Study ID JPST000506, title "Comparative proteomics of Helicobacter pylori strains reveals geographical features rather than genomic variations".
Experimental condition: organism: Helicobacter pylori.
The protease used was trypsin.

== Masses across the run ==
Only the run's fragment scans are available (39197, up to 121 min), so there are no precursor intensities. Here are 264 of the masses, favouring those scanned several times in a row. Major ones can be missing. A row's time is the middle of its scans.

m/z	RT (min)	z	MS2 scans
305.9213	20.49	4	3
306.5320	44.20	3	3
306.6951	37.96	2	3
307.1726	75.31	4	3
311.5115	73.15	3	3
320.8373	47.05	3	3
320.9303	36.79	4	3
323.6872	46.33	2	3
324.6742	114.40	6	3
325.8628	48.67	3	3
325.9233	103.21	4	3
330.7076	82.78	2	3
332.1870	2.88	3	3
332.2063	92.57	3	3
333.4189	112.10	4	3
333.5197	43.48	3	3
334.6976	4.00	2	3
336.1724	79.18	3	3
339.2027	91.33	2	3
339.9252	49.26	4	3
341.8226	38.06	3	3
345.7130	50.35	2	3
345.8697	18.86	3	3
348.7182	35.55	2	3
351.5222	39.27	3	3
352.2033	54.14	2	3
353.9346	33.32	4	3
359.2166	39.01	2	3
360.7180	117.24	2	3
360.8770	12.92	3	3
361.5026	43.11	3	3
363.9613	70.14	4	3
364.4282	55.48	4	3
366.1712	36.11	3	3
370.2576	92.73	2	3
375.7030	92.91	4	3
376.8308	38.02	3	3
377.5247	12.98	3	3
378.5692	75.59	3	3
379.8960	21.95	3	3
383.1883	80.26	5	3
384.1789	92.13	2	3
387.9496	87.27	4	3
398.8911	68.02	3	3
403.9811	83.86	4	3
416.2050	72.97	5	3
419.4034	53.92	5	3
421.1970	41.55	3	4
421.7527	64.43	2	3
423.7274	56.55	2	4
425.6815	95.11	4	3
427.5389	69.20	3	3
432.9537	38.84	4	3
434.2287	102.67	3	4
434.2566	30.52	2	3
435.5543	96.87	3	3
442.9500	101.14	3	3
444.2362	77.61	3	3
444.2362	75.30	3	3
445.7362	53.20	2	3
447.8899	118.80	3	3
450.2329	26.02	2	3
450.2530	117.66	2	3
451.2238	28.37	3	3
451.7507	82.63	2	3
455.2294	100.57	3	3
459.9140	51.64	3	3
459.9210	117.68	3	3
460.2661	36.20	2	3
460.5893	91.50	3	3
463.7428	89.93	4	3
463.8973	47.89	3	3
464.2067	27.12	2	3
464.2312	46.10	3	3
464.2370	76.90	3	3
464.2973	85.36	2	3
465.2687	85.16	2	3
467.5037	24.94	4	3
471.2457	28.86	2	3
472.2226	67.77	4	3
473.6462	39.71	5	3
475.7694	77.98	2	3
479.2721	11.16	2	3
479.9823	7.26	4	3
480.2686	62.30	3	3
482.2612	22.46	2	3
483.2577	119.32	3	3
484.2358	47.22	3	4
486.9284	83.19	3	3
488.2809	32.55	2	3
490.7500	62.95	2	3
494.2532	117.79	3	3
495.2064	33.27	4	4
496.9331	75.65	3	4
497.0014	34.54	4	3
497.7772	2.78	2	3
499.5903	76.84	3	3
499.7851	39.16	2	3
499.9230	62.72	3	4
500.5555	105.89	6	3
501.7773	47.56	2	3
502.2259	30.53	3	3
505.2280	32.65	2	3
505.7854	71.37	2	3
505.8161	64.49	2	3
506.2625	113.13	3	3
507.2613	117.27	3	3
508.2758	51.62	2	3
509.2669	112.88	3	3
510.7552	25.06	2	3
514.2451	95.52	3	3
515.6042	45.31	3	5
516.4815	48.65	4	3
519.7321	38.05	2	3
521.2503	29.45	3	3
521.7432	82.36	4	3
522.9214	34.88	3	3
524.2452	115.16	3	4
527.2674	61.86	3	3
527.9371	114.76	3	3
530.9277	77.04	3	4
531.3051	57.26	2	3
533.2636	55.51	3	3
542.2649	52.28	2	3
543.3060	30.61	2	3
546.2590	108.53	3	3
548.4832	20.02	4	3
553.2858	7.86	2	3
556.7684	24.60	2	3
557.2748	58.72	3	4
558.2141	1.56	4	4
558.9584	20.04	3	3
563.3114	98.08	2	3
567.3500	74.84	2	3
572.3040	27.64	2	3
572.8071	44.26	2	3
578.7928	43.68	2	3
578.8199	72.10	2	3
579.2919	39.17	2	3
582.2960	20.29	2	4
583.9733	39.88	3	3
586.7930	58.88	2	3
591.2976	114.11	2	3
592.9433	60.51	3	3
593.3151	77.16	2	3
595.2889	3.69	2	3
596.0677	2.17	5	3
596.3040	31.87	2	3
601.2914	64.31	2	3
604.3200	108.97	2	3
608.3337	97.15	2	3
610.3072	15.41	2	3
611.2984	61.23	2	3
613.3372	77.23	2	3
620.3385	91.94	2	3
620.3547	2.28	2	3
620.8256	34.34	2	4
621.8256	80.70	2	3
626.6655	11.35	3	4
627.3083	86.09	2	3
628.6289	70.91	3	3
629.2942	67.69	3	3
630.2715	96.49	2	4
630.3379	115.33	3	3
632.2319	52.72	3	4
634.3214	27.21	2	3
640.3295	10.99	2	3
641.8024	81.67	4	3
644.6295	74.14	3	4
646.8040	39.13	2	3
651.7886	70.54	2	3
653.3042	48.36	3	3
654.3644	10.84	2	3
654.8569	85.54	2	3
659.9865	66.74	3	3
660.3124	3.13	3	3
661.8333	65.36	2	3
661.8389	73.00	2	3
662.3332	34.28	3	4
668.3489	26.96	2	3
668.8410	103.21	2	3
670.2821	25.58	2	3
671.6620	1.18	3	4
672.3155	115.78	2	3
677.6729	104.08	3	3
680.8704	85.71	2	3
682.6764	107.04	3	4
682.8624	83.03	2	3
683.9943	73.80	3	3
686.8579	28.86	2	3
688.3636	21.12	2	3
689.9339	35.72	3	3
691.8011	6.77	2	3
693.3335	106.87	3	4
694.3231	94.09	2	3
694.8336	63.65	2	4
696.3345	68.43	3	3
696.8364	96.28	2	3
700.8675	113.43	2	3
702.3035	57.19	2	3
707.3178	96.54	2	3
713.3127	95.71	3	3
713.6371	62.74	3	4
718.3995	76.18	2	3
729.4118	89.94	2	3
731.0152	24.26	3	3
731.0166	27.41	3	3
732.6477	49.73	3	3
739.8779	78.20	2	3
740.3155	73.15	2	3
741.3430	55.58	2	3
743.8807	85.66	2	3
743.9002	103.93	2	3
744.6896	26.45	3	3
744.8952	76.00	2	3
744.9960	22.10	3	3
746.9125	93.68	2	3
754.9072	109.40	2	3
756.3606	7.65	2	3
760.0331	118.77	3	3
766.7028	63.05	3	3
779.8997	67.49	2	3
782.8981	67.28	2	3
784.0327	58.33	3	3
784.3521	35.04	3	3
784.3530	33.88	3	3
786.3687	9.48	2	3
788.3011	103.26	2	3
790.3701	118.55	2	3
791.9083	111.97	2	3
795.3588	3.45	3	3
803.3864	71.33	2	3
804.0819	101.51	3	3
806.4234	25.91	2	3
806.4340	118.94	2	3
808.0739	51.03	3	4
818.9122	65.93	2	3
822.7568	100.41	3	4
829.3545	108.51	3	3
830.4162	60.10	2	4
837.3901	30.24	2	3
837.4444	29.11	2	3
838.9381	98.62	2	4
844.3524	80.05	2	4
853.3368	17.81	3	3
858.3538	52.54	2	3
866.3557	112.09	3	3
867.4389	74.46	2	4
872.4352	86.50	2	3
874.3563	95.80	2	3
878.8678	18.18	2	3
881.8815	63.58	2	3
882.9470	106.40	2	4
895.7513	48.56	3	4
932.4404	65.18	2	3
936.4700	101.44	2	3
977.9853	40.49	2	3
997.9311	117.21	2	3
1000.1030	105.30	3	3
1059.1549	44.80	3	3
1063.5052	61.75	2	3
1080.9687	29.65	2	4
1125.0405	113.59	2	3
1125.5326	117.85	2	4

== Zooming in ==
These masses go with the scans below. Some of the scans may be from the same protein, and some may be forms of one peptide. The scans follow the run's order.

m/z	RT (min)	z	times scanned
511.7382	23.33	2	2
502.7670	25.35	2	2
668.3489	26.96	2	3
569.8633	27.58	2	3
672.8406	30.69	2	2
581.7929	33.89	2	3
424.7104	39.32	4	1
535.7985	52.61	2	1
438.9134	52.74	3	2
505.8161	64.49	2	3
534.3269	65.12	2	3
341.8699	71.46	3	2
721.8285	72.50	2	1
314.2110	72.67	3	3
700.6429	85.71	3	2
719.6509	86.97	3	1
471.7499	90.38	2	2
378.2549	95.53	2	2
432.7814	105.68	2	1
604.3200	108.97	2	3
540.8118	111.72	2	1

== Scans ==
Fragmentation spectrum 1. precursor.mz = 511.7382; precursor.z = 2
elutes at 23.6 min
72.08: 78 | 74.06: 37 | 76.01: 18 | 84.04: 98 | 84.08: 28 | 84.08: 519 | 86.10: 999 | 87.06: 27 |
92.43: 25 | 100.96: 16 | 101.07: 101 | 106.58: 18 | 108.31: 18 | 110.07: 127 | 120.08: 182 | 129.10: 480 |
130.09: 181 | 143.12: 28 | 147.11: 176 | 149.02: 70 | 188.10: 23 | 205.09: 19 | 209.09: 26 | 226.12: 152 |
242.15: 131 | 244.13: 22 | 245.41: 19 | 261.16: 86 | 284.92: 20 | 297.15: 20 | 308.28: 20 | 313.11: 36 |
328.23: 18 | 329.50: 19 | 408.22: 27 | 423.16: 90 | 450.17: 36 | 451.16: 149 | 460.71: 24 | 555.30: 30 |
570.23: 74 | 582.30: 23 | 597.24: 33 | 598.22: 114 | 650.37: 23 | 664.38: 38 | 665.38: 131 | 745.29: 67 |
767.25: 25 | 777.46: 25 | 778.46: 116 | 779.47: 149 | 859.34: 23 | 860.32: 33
Candidate peptides: {"QSDHFFNK": "98%"}
Annotated peaks:
84.08,imm. K-NH3
129.10,y1-H2O
120.08,imm. F
130.09,y1-NH3
147.11,y1
451.16,b4-NH3
110.07,imm. H
598.22,b5-NH3
101.07,a1
84.04,imm. Q-NH3
261.16,y2
745.29,b6-NH3
313.11,b3-H2O
450.17,b4-H2O
597.24,b5-H2O
555.30,y4
408.22,y3
87.06,imm. N
859.34,b7-NH3
188.10,a2
244.13,y2-NH3

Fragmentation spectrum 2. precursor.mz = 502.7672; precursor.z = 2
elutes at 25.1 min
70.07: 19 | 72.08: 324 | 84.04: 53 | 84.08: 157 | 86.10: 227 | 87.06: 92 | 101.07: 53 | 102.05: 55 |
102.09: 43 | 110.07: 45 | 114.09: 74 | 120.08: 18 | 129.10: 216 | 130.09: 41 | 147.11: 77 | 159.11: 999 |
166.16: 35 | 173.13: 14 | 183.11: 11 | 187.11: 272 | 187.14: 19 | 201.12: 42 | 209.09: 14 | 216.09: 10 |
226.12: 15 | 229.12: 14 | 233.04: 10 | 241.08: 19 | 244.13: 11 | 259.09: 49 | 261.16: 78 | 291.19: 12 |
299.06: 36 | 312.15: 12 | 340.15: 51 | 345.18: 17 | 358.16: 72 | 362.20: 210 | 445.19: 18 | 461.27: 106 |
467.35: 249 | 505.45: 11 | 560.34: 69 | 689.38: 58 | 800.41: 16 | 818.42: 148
Candidate peptides: {"SVEEVVTNK": "99%"}
Annotated peaks:
159.11,a2
72.08,imm. V
187.11,b2
129.10,y1-H2O
362.20,y3
84.08,imm. K-NH3
818.42,y7
461.27,y4
87.06,imm. N
261.16,y2
147.11,y1
358.16,int VEE
560.34,y5
689.38,y6
102.05,imm. E
84.04,imm. E-H2O
340.15,int VEE-H2O
259.09,int EE
201.12,int VT
130.09,y1-NH3
241.08,int EE-H2O
445.19,b4
345.18,y3-NH3
800.41,y7-H2O
173.13,int VT-CO
229.12,int VE
244.13,y2-NH3
183.11,int VT-H2O

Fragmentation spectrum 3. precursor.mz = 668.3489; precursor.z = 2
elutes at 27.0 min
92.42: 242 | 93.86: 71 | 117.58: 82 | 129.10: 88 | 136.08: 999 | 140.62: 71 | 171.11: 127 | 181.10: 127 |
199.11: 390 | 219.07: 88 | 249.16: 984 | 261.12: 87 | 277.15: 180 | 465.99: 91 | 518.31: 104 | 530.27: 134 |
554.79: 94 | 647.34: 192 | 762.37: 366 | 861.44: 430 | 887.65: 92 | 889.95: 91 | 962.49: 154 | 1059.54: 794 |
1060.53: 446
Candidate peptides: {"IYPTVDENTRK": "99%"}
Annotated peaks:
136.08,imm. Y
249.16,a2
1059.54,y9
861.44,y7
199.11,int PT
762.37,y6
647.34,y5
277.15,b2
962.49,y8
530.27,y9^2+
171.11,int PT-CO
181.10,int PT-H2O
518.31,y4
129.10,y1-H2O

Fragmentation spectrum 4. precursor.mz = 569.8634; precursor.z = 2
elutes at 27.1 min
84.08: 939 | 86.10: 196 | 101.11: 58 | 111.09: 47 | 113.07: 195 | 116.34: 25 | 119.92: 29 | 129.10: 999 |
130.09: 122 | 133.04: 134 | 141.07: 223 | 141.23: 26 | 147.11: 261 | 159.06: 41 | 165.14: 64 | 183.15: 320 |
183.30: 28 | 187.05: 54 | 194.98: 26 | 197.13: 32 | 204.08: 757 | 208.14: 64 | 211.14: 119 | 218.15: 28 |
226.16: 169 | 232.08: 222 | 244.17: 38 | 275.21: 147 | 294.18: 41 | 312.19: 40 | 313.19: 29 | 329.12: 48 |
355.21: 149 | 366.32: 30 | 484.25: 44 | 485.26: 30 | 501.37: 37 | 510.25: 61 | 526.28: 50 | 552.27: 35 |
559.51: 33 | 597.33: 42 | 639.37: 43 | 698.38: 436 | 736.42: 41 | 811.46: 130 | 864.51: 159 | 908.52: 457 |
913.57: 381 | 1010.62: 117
Candidate peptides: {"KPPVTDLIKK": "98%"}
Annotated peaks:
129.10,y1-H2O
84.08,imm. K-NH3
913.57,y8
147.11,y1
86.10,imm. L/I
226.16,b2
864.51,b8
275.21,y2
130.09,y1-NH3
1010.62,y9
208.14,b2-H2O
510.25,int PPVTD
101.11,a1
639.37,int PVTDLI
294.18,int PPV
501.37,y4

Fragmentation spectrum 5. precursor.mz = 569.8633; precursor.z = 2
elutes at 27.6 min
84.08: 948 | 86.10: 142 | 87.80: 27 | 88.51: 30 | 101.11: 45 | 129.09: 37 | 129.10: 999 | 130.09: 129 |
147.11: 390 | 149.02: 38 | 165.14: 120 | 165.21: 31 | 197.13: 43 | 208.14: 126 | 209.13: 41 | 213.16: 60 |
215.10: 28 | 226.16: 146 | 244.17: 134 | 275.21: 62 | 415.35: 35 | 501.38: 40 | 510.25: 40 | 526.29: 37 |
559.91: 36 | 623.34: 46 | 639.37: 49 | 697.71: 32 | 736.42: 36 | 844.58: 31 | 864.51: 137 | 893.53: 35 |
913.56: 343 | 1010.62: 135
The same precursor as scan 4. Shared peaks include that scan's b2, b8, y1, y2, y4, y8 and y9.
Candidate peptides: {"KPPVTDLIKK": "99%"}
Annotated peaks:
129.10,y1-H2O
84.08,imm. K-NH3
147.11,y1
913.56,y8
226.16,b2
86.10,imm. L/I
864.51,b8
1010.62,y9
130.09,y1-NH3
208.14,b2-H2O
275.21,y2
623.34,int PPVTDL
101.11,a1
209.13,b2-NH3
501.38,y4
526.29,int PVTDL

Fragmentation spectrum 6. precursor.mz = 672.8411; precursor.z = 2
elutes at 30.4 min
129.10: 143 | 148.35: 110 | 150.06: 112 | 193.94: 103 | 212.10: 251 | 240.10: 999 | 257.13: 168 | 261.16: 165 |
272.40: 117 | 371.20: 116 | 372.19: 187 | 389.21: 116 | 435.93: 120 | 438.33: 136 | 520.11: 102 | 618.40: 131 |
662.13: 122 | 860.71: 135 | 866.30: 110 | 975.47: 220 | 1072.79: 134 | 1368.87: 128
Candidate peptides: unassigned

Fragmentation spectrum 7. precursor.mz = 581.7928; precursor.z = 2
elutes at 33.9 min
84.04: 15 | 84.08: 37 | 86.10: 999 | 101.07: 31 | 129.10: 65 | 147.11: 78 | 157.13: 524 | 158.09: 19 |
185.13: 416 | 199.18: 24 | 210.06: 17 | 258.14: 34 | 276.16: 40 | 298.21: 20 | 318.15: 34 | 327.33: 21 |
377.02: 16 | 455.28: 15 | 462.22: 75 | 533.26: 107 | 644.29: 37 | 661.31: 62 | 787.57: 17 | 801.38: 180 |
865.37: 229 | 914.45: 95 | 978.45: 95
Candidate peptides: {"ALLGM[Oxidation]QAGEEK": "99%"}
Annotated peaks:
86.10,imm. L/I
157.13,a2
185.13,b2
865.37,y8
801.38,y8-CH4SO
533.26,y5
978.45,y9
147.11,y1
462.22,y4
129.10,y1-H2O
661.31,y6
276.16,y2
84.08,imm. K-NH3
644.29,y6-NH3
318.15,int LGM[Oxidation]
258.14,y2-H2O
101.07,imm. Q
298.21,b3
84.04,imm. E-H2O

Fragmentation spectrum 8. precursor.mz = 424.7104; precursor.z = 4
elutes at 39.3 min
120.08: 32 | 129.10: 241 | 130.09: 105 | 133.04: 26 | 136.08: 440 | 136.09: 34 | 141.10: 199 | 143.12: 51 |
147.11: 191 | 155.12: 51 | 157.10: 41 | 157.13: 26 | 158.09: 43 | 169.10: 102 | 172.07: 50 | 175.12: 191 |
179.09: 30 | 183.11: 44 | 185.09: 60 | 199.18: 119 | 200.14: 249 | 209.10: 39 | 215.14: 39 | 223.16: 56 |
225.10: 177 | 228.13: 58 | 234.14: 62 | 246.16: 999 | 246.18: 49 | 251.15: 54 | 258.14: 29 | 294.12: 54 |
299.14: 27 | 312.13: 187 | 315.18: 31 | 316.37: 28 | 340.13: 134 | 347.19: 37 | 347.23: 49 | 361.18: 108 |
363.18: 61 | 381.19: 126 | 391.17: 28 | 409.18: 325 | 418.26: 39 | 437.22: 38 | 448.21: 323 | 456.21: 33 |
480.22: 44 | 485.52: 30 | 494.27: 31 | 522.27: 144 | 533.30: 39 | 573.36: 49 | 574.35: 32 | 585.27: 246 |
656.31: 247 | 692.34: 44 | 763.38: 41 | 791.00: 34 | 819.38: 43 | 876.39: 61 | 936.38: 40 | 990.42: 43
Candidate peptides: none found

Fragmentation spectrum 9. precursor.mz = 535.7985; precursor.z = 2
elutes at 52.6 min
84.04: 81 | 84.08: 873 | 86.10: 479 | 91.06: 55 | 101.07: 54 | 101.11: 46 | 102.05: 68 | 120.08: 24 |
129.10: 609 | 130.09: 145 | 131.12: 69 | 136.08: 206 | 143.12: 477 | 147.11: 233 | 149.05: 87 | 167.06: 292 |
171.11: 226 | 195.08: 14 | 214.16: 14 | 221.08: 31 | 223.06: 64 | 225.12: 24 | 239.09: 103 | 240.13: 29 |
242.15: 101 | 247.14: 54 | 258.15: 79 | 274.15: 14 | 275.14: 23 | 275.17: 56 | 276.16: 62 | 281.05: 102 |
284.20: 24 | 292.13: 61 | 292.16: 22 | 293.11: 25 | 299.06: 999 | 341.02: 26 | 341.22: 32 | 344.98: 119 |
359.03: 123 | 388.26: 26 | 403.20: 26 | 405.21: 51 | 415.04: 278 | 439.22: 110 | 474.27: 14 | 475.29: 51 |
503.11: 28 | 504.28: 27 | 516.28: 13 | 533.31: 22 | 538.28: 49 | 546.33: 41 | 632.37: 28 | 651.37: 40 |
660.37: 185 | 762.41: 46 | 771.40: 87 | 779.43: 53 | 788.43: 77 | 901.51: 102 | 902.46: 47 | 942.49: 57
Candidate peptides: {"KYQLVYEK": "99%"}
Annotated peaks:
84.08,imm. K-NH3
129.10,y1-H2O
86.10,imm. L/I
147.11,y1
136.08,imm. Y
130.09,y1-NH3
439.22,y3
84.04,imm. E-H2O
258.15,y2-H2O
102.05,imm. E
276.16,y2
942.49,y7
101.07,imm. Q
779.43,y6
405.21,int YQL
538.28,y4
762.41,y6-NH3
101.11,a1
651.37,y5
341.22,int QLV
632.37,b5
504.28,int YQLV
403.20,b3-NH3
275.14,b2-NH3
292.16,b2
533.31,b4
274.15,b2-H2O
516.28,b4-NH3

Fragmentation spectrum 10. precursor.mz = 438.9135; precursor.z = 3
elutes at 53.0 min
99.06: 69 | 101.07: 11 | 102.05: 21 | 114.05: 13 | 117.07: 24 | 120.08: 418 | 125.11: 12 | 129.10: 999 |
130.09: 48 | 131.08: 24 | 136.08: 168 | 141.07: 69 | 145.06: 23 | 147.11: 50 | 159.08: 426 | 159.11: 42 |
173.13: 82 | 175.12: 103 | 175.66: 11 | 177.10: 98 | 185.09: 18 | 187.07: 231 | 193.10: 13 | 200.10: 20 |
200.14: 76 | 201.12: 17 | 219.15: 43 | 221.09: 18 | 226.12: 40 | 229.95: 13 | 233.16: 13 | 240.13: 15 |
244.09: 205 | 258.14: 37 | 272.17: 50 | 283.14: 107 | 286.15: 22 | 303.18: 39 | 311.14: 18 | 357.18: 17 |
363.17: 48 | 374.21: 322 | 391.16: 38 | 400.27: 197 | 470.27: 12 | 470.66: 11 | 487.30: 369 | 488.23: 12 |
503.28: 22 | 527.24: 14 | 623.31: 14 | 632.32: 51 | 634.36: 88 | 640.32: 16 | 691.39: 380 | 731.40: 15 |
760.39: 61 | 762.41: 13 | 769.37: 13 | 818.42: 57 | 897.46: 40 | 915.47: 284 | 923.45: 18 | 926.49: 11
Candidate peptides: {"LSAKPSVENLEK": "90%"}
Annotated peaks:
129.10,y1-H2O
915.47,y8
173.13,a2
818.42,y7
632.32,y5
147.11,y1
130.09,y1-NH3
897.46,y8-H2O
258.14,y2-H2O
503.28,y4
102.05,imm. E
201.12,b2
731.40,y6
926.49,b9

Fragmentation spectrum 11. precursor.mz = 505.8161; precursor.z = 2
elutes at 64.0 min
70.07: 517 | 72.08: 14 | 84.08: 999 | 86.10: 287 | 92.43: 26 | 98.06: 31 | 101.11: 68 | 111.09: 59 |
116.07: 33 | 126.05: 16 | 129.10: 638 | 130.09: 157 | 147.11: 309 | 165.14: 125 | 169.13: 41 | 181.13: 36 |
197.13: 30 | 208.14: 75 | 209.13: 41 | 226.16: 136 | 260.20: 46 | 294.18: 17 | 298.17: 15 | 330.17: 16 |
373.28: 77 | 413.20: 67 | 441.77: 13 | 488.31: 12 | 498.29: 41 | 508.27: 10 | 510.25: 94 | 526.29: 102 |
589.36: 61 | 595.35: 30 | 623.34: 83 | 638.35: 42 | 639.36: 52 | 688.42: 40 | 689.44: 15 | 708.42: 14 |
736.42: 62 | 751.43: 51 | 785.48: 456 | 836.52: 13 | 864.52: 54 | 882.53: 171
Compared with scan 5, this peptide measures about 128.09 Da lighter. Shared peaks include scan 5's b2, b8 and y1. Shifted by that mass: scan 5's y4 to 373.28 (y3 here), y8 to 785.48 (y7 here), y9 to 882.53 (y8 here).
Candidate peptides: {"KPPVTDLIK": "99%"}
Annotated peaks:
84.08,imm. K-NH3
129.10,y1-H2O
70.07,imm. P
785.48,y7
147.11,y1
86.10,imm. L/I
882.53,y8
130.09,y1-NH3
226.16,b2
526.29,int PVTDL
510.25,int PPVTD
623.34,int PPVTDL
373.28,y3
208.14,b2-H2O
101.11,a1
413.20,int PVTD
589.36,y5
864.52,b8
751.43,b7
260.20,y2
638.35,b6
209.13,b2-NH3
169.13,int PV-CO
688.42,y6
197.13,int PV
294.18,int PPV
330.17,int TDL
298.17,int PVT
72.08,imm. V
441.77,y8^2+
836.52,a8
488.31,y4

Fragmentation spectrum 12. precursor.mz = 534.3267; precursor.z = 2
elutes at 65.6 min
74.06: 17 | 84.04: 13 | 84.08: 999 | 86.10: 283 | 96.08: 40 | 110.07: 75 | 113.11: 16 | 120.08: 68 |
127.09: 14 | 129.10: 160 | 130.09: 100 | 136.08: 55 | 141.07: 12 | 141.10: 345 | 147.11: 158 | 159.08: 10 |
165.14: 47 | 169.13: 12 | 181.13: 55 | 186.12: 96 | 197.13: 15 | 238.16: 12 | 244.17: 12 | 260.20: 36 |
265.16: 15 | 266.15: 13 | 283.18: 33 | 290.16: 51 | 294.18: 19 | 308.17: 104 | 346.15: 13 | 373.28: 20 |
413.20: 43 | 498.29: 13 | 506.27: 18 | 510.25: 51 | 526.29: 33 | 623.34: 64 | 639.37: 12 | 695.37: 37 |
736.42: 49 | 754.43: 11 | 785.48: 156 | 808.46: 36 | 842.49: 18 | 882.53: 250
Against scan 11, the neutral mass is about 57.02 Da heavier. Shared peaks include scan 11's y1, y2, y3, y7 and y8. Shifted by that mass: that scan's b2 to 283.18, b6 to 695.37, b7 to 808.46.
Candidate peptides: {"[Carbamidomethyl]-KPPVTDLIK": "65%", "K[Carbamidomethyl]PPVTDLIK": "25%"}
Too few site-determining ions to place the modification firmly.
Annotated peaks for the first candidate:
84.08,imm. K-NH3
86.10,imm. L/I
882.53,y8
129.10,y1-H2O
147.11,y1
785.48,y7
130.09,y1-NH3
186.12,b1
623.34,int PPVTDL
510.25,int PPVTD
413.20,int PVTD
695.37,b6
260.20,y2
808.46,b7
283.18,b2
526.29,int PVTDL
373.28,y3
294.18,int PPV
74.06,imm. T
265.16,b2-H2O
266.15,b2-NH3
639.37,int PVTDLI

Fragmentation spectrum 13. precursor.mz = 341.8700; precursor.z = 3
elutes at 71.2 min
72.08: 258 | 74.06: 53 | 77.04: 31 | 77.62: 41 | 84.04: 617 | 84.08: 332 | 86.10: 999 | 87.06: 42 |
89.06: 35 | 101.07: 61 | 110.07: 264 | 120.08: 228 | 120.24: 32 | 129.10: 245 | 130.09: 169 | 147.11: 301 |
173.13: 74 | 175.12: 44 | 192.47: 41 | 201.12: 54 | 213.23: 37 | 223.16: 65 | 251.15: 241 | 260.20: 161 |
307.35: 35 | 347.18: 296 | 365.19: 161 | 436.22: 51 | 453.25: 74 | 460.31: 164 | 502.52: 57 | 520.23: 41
Candidate peptides: {"HLNAQSLLK": "99%"}
Annotated peaks:
86.10,imm. L/I
84.04,imm. Q-NH3
84.08,imm. K-NH3
147.11,y1
347.18,b3-H2O
110.07,imm. H
129.10,y1-H2O
251.15,b2
130.09,y1-NH3
460.31,y4
260.20,y2
365.19,b3
173.13,int SL-CO
223.16,a2
101.07,imm. Q
201.12,int SL
74.06,y1^2+
87.06,imm. N

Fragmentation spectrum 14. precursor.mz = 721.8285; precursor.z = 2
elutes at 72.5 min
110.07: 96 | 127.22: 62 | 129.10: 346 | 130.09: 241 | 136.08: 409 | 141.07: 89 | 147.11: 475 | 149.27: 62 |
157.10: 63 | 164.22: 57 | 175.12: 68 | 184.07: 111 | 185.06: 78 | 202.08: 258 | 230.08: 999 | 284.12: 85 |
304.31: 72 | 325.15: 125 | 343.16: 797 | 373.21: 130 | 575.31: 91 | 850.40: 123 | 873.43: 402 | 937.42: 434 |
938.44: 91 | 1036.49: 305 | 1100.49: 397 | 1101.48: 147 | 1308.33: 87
Candidate peptides: {"NDLYSM[Oxidation]QAEEVK": "99%"}
Annotated peaks:
230.08,b2
343.16,b3
147.11,y1
937.42,y8
136.08,imm. Y
873.43,y8-CH4SO
1100.49,y9
129.10,y1-H2O
202.08,a2
130.09,y1-NH3
325.15,b3-H2O
850.40,y7
575.31,y5

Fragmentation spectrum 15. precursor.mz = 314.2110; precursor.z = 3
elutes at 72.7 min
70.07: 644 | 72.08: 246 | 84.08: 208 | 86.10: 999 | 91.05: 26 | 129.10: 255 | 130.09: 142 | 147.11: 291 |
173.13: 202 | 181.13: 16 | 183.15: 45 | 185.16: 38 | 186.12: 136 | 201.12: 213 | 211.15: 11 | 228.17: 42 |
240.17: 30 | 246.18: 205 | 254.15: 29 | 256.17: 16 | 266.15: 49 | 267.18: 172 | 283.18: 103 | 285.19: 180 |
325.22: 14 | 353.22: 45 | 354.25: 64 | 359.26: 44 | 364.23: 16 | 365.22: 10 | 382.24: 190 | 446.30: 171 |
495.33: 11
Candidate peptides: {"GKVPLSLVK": "50%", "GKVPISLVK": "50%"}
Leucine and isoleucine cannot be told apart here.
Annotated peaks for the first candidate:
86.10,imm. L/I
70.07,imm. P
147.11,y1
129.10,y1-H2O
72.08,imm. V
201.12,int LS
84.08,imm. K-NH3
246.18,y2
173.13,int LS-CO
382.24,b4
285.19,b3
267.18,b3-H2O
446.30,y4
130.09,y1-NH3
186.12,b2
354.25,a4
183.15,int PL-CO
359.26,y3
228.17,y2-H2O
364.23,b4-H2O
325.22,int KVP
495.33,b5
211.15,int PL
365.22,b4-NH3

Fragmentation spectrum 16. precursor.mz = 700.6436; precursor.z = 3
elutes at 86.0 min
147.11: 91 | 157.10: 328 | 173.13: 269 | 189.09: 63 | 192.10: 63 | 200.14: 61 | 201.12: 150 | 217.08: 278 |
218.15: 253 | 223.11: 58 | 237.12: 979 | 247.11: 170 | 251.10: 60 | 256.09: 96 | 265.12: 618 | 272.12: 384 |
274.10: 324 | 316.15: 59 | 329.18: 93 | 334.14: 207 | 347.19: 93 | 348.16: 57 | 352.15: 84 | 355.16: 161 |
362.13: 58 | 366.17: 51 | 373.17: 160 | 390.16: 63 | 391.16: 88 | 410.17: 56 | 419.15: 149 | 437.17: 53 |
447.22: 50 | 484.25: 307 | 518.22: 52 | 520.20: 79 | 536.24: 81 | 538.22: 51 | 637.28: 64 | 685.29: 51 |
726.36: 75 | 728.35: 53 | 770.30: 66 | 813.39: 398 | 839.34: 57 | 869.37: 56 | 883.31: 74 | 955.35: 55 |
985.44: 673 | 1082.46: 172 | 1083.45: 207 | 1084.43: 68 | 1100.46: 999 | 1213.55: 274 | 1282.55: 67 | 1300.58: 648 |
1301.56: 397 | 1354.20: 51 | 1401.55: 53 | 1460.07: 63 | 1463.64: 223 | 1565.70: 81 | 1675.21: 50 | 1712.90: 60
Candidate peptides: {"VGDTYTYSIDGDSNQHEAK": "99%"}
Annotated peaks:
1100.46,y10
237.12,int TY-CO
985.44,y9
1300.58,y12
265.12,int TY
813.39,y7
272.12,b3
157.10,b2
274.10,int GDT
484.25,y4
217.08,int DT
1213.55,y11
218.15,y2
1463.64,y13
1083.45,y10-NH3
334.14,int TYS-H2O
1082.46,y10-H2O
247.11,int TY-H2O
355.16,b4-H2O
373.17,b4
201.12,y2-NH3
256.09,int GDT-H2O
347.19,y3
329.18,y3-H2O
147.11,y1
352.15,int TYS
536.24,b5
726.36,y6
637.28,b6
189.09,int DT-CO
200.14,y2-H2O
251.10,int YS
316.15,int SID
223.11,int YS-CO
348.16,int TYT-H2O
869.37,b8-H2O
437.17,int GDTY
518.22,b5-H2O
366.17,int TYT

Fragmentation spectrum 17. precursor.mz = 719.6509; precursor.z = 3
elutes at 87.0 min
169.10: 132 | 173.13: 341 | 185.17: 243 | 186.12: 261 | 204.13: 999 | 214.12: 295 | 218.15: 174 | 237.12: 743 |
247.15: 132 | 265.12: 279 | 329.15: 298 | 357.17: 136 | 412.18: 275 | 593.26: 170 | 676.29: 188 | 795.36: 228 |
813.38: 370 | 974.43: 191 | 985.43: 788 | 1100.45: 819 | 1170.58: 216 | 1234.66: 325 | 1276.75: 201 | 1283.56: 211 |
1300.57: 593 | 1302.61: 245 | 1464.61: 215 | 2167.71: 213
Candidate peptides: {"[Carbamidomethyl]-VGDTYTYSIDGDSNQHEAK": "40%"}
Annotated peaks:
1100.45,y10
985.43,y9
237.12,int TY-CO
1300.57,y12
813.38,y7
329.15,b3
214.12,b2
265.12,int TY
412.18,b4-H2O
186.12,a2
1283.56,y12-NH3
676.29,b6-H2O
218.15,y2
593.26,b5

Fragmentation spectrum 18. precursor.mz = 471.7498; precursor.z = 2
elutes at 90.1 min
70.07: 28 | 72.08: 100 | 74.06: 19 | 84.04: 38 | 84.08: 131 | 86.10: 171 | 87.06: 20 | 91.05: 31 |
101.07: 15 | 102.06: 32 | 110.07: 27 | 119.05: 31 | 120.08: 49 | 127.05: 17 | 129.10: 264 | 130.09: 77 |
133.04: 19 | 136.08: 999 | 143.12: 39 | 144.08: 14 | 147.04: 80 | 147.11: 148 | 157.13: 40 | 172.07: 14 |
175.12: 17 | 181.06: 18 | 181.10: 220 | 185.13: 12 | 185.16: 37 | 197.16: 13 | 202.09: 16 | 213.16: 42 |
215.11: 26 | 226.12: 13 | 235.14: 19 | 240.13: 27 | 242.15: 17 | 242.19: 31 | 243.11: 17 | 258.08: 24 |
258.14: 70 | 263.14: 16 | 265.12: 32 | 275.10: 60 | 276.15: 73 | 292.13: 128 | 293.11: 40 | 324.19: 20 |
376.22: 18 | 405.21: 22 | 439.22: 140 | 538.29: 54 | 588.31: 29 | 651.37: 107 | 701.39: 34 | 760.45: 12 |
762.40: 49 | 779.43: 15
Relative to scan 9, this peptide measures about 128.10 Da lighter. Shared peaks include that scan's y1, y2, y3, y4, y5 and y6. Shifted by that mass: that scan's b4 to 405.21 (b3 here).
Candidate peptides: {"YQLVYEK": "99%"}
Annotated peaks:
136.08,imm. Y
129.10,y1-H2O
86.10,imm. L/I
147.11,y1
439.22,y3
84.08,imm. K-NH3
292.13,b2
651.37,y5
72.08,imm. V
130.09,y1-NH3
276.15,y2
258.14,y2-H2O
275.10,b2-NH3
538.29,y4
762.40,y6-NH3
213.16,int LV
84.04,imm. E-H2O
185.16,int LV-CO
102.06,imm. E
405.21,b3
235.14,int VY-CO
376.22,int LVY
242.15,int QL
263.14,int VY
779.43,y6
101.07,imm. Q

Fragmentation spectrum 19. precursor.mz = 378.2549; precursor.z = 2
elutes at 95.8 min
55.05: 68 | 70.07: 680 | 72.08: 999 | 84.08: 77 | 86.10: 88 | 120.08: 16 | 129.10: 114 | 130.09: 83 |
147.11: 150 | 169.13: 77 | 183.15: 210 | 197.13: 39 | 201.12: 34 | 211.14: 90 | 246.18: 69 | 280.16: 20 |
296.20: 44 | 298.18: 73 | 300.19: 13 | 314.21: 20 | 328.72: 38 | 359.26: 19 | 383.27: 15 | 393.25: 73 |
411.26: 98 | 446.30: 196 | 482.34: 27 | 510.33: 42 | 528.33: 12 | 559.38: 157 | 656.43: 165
Candidate peptides: {"VPLSLVK": "50%", "VPISLVK": "50%"}
Leucine and isoleucine cannot be told apart here.
Annotated peaks for the first candidate:
72.08,imm. V
70.07,imm. P
183.15,int PL-CO
446.30,y4
656.43,y6
559.38,y5
147.11,y1
129.10,y1-H2O
411.26,int PLSL
211.14,int PL
86.10,imm. L/I
130.09,y1-NH3
84.08,imm. K-NH3
169.13,a2
298.18,int PLS
246.18,y2
296.20,int LSL-H2O
510.33,b5
197.13,b2
328.72,y6^2+
201.12,int LS
482.34,a5
280.16,int PLS-H2O
314.21,int LSL
359.26,y3
300.19,int SLV

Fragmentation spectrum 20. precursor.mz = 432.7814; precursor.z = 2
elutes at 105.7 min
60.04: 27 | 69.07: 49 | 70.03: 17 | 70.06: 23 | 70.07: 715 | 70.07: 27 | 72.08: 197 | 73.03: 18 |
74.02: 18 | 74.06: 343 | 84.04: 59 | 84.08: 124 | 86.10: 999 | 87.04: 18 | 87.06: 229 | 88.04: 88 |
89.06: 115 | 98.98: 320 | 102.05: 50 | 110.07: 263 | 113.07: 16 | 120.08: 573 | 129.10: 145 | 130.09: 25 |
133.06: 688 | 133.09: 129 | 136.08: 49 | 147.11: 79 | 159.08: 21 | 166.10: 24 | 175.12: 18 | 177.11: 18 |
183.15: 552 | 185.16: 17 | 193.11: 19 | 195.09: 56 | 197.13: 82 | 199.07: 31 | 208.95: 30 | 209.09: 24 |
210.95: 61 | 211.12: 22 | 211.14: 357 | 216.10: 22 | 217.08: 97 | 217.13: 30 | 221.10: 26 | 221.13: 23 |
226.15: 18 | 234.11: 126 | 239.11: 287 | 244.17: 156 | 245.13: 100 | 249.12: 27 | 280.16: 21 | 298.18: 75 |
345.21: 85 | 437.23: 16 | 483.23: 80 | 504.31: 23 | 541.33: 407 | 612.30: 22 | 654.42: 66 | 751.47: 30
Candidate peptides: {"IPLPVTPK": "99%"}
Annotated peaks:
86.10,imm. L/I
70.07,imm. P
183.15,a2
541.33,y5
211.14,b2
74.06,imm. T
72.08,imm. V
244.17,y2
129.10,y1-H2O
84.08,imm. K-NH3
345.21,y3
197.13,int PV
147.11,y1
298.18,int PVT
654.42,y6
751.47,y7
130.09,y1-NH3
280.16,int PVT-H2O
226.15,y2-H2O

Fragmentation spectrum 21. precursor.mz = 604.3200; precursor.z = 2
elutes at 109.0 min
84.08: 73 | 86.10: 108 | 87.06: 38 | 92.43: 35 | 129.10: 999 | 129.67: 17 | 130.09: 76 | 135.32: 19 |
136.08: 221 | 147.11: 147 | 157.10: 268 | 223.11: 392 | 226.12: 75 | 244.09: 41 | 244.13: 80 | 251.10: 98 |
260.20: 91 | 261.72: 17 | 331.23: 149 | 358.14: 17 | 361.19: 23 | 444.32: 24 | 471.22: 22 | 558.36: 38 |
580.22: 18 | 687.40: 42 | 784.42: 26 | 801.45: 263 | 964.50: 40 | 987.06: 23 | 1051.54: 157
Candidate peptides: {"GVSYNENIALK": "99%"}
Annotated peaks:
129.10,a2
223.11,int SY-CO
157.10,b2
801.45,y7
136.08,imm. Y
1051.54,y9
331.23,y3
147.11,y1
86.10,imm. L/I
251.10,int SY
260.20,y2
244.13,b3
130.09,y1-NH3
226.12,b3-H2O
84.08,imm. K-NH3
687.40,y6
244.09,int NE
964.50,y8
558.36,y5
87.06,imm. N
784.42,y7-NH3
444.32,y4
471.22,int NENI
358.14,int NEN

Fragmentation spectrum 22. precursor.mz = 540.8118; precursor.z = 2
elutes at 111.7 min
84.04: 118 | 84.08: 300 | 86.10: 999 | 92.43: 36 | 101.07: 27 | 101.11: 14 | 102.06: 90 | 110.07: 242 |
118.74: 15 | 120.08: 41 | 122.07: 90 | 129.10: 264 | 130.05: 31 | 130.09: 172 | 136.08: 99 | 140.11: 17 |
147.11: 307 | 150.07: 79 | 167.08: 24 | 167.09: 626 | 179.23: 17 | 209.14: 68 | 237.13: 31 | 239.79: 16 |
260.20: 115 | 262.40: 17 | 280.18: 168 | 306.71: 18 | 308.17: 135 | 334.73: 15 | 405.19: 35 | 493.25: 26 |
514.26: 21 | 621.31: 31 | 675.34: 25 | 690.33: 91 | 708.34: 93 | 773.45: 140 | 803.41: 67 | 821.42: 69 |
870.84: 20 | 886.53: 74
Relative to scan 13, the neutral mass is about 57.02 Da heavier. The peaks in common include that scan's y1 and y2. Shifted by that mass: scan 13's b2 to 308.17.
Candidate peptides: {"H[Carbamidomethyl]LNAQSLLK": "60%", "[Carbamidomethyl]-HLNAQSLLK": "30%"}
Too few site-determining ions to place the modification firmly.
Annotated peaks for the first candidate:
86.10,imm. L/I
167.09,a1
147.11,y1
84.08,imm. K-NH3
129.10,y1-H2O
110.07,imm. H
130.09,y1-NH3
280.18,a2
773.45,y7
308.17,b2
84.04,imm. Q-NH3
260.20,y2
708.34,b6
690.33,b6-H2O
886.53,y8
821.42,b7
803.41,b7-H2O
405.19,b3-NH3
621.31,b5
101.07,imm. Q
493.25,b4
101.11,imm. K

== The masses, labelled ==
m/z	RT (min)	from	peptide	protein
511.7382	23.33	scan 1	QSDHFFNK	DUF5644 domain-containing protein (A0ABD7CCE0)
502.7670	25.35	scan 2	SVEEVVTNK	fliL
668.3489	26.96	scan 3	IYPTVDENTRK	hefB
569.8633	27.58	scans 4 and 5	KPPVTDLIKK	rplK
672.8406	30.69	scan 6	unknown	-
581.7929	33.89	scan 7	ALLGM[Oxidation]QAGEEK	tig
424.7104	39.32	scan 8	unknown	-
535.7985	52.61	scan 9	KYQLVYEK	DUF5644 domain-containing protein (A0ABD7CCE0)
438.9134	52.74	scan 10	LSAKPSVENLEK	a variant or close relative of tig
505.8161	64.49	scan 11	KPPVTDLIK	rplK
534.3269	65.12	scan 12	[Carbamidomethyl]-KPPVTDLIK (site uncertain)	rplK
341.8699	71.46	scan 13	HLNAQSLLK	DUF5644 domain-containing protein (A0ABD7CCE0)
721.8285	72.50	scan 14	NDLYSM[Oxidation]QAEEVK	a variant or close relative of tig
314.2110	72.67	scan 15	GKVPLSLVK (I or L uncertain)	tig
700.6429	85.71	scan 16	VGDTYTYSIDGDSNQHEAK	hefB
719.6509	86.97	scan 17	[Carbamidomethyl]-VGDTYTYSIDGDSNQHEAK (only a guess)	hefB, if the peptide is right
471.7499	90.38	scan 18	YQLVYEK	DUF5644 domain-containing protein (A0ABD7CCE0)
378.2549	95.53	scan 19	VPLSLVK (I or L uncertain)	tig
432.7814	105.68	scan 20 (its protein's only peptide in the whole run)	IPLPVTPK	Outer membrane protein HefD (A0A2A6XFN1) (rests on one peptide)
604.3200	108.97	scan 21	GVSYNENIALK	DUF5644 domain-containing protein (A0ABD7CCE0)
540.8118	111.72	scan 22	H[Carbamidomethyl]LNAQSLLK (site uncertain)	DUF5644 domain-containing protein (A0ABD7CCE0)

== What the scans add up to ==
- Scans 1, 9, 13, 18, 21 and 22: 5 peptides of DUF5644 domain-containing protein (HGK51_02260, A0ABD7CCE0). These scans cover residues 45-55, 244-252, 338-345 and 381-388 of its 495 residues.
- Scans 3 and 16: 2 peptides of Putative membrane fusion protein (hefB, O68961). These scans cover residues 185-203 and 207-217 of its 241 residues. Scan 17 may belong here too.
- Scans 4, 5, 11 and 12: 2 peptides of Large ribosomal subunit protein uL11 (rplK, P66052). These scans cover residues 72-81 of its 141 residues.
- Scans 7, 10, 14, 15 and 19: 5 peptides of Trigger factor (tig, P56420) or of its close relatives.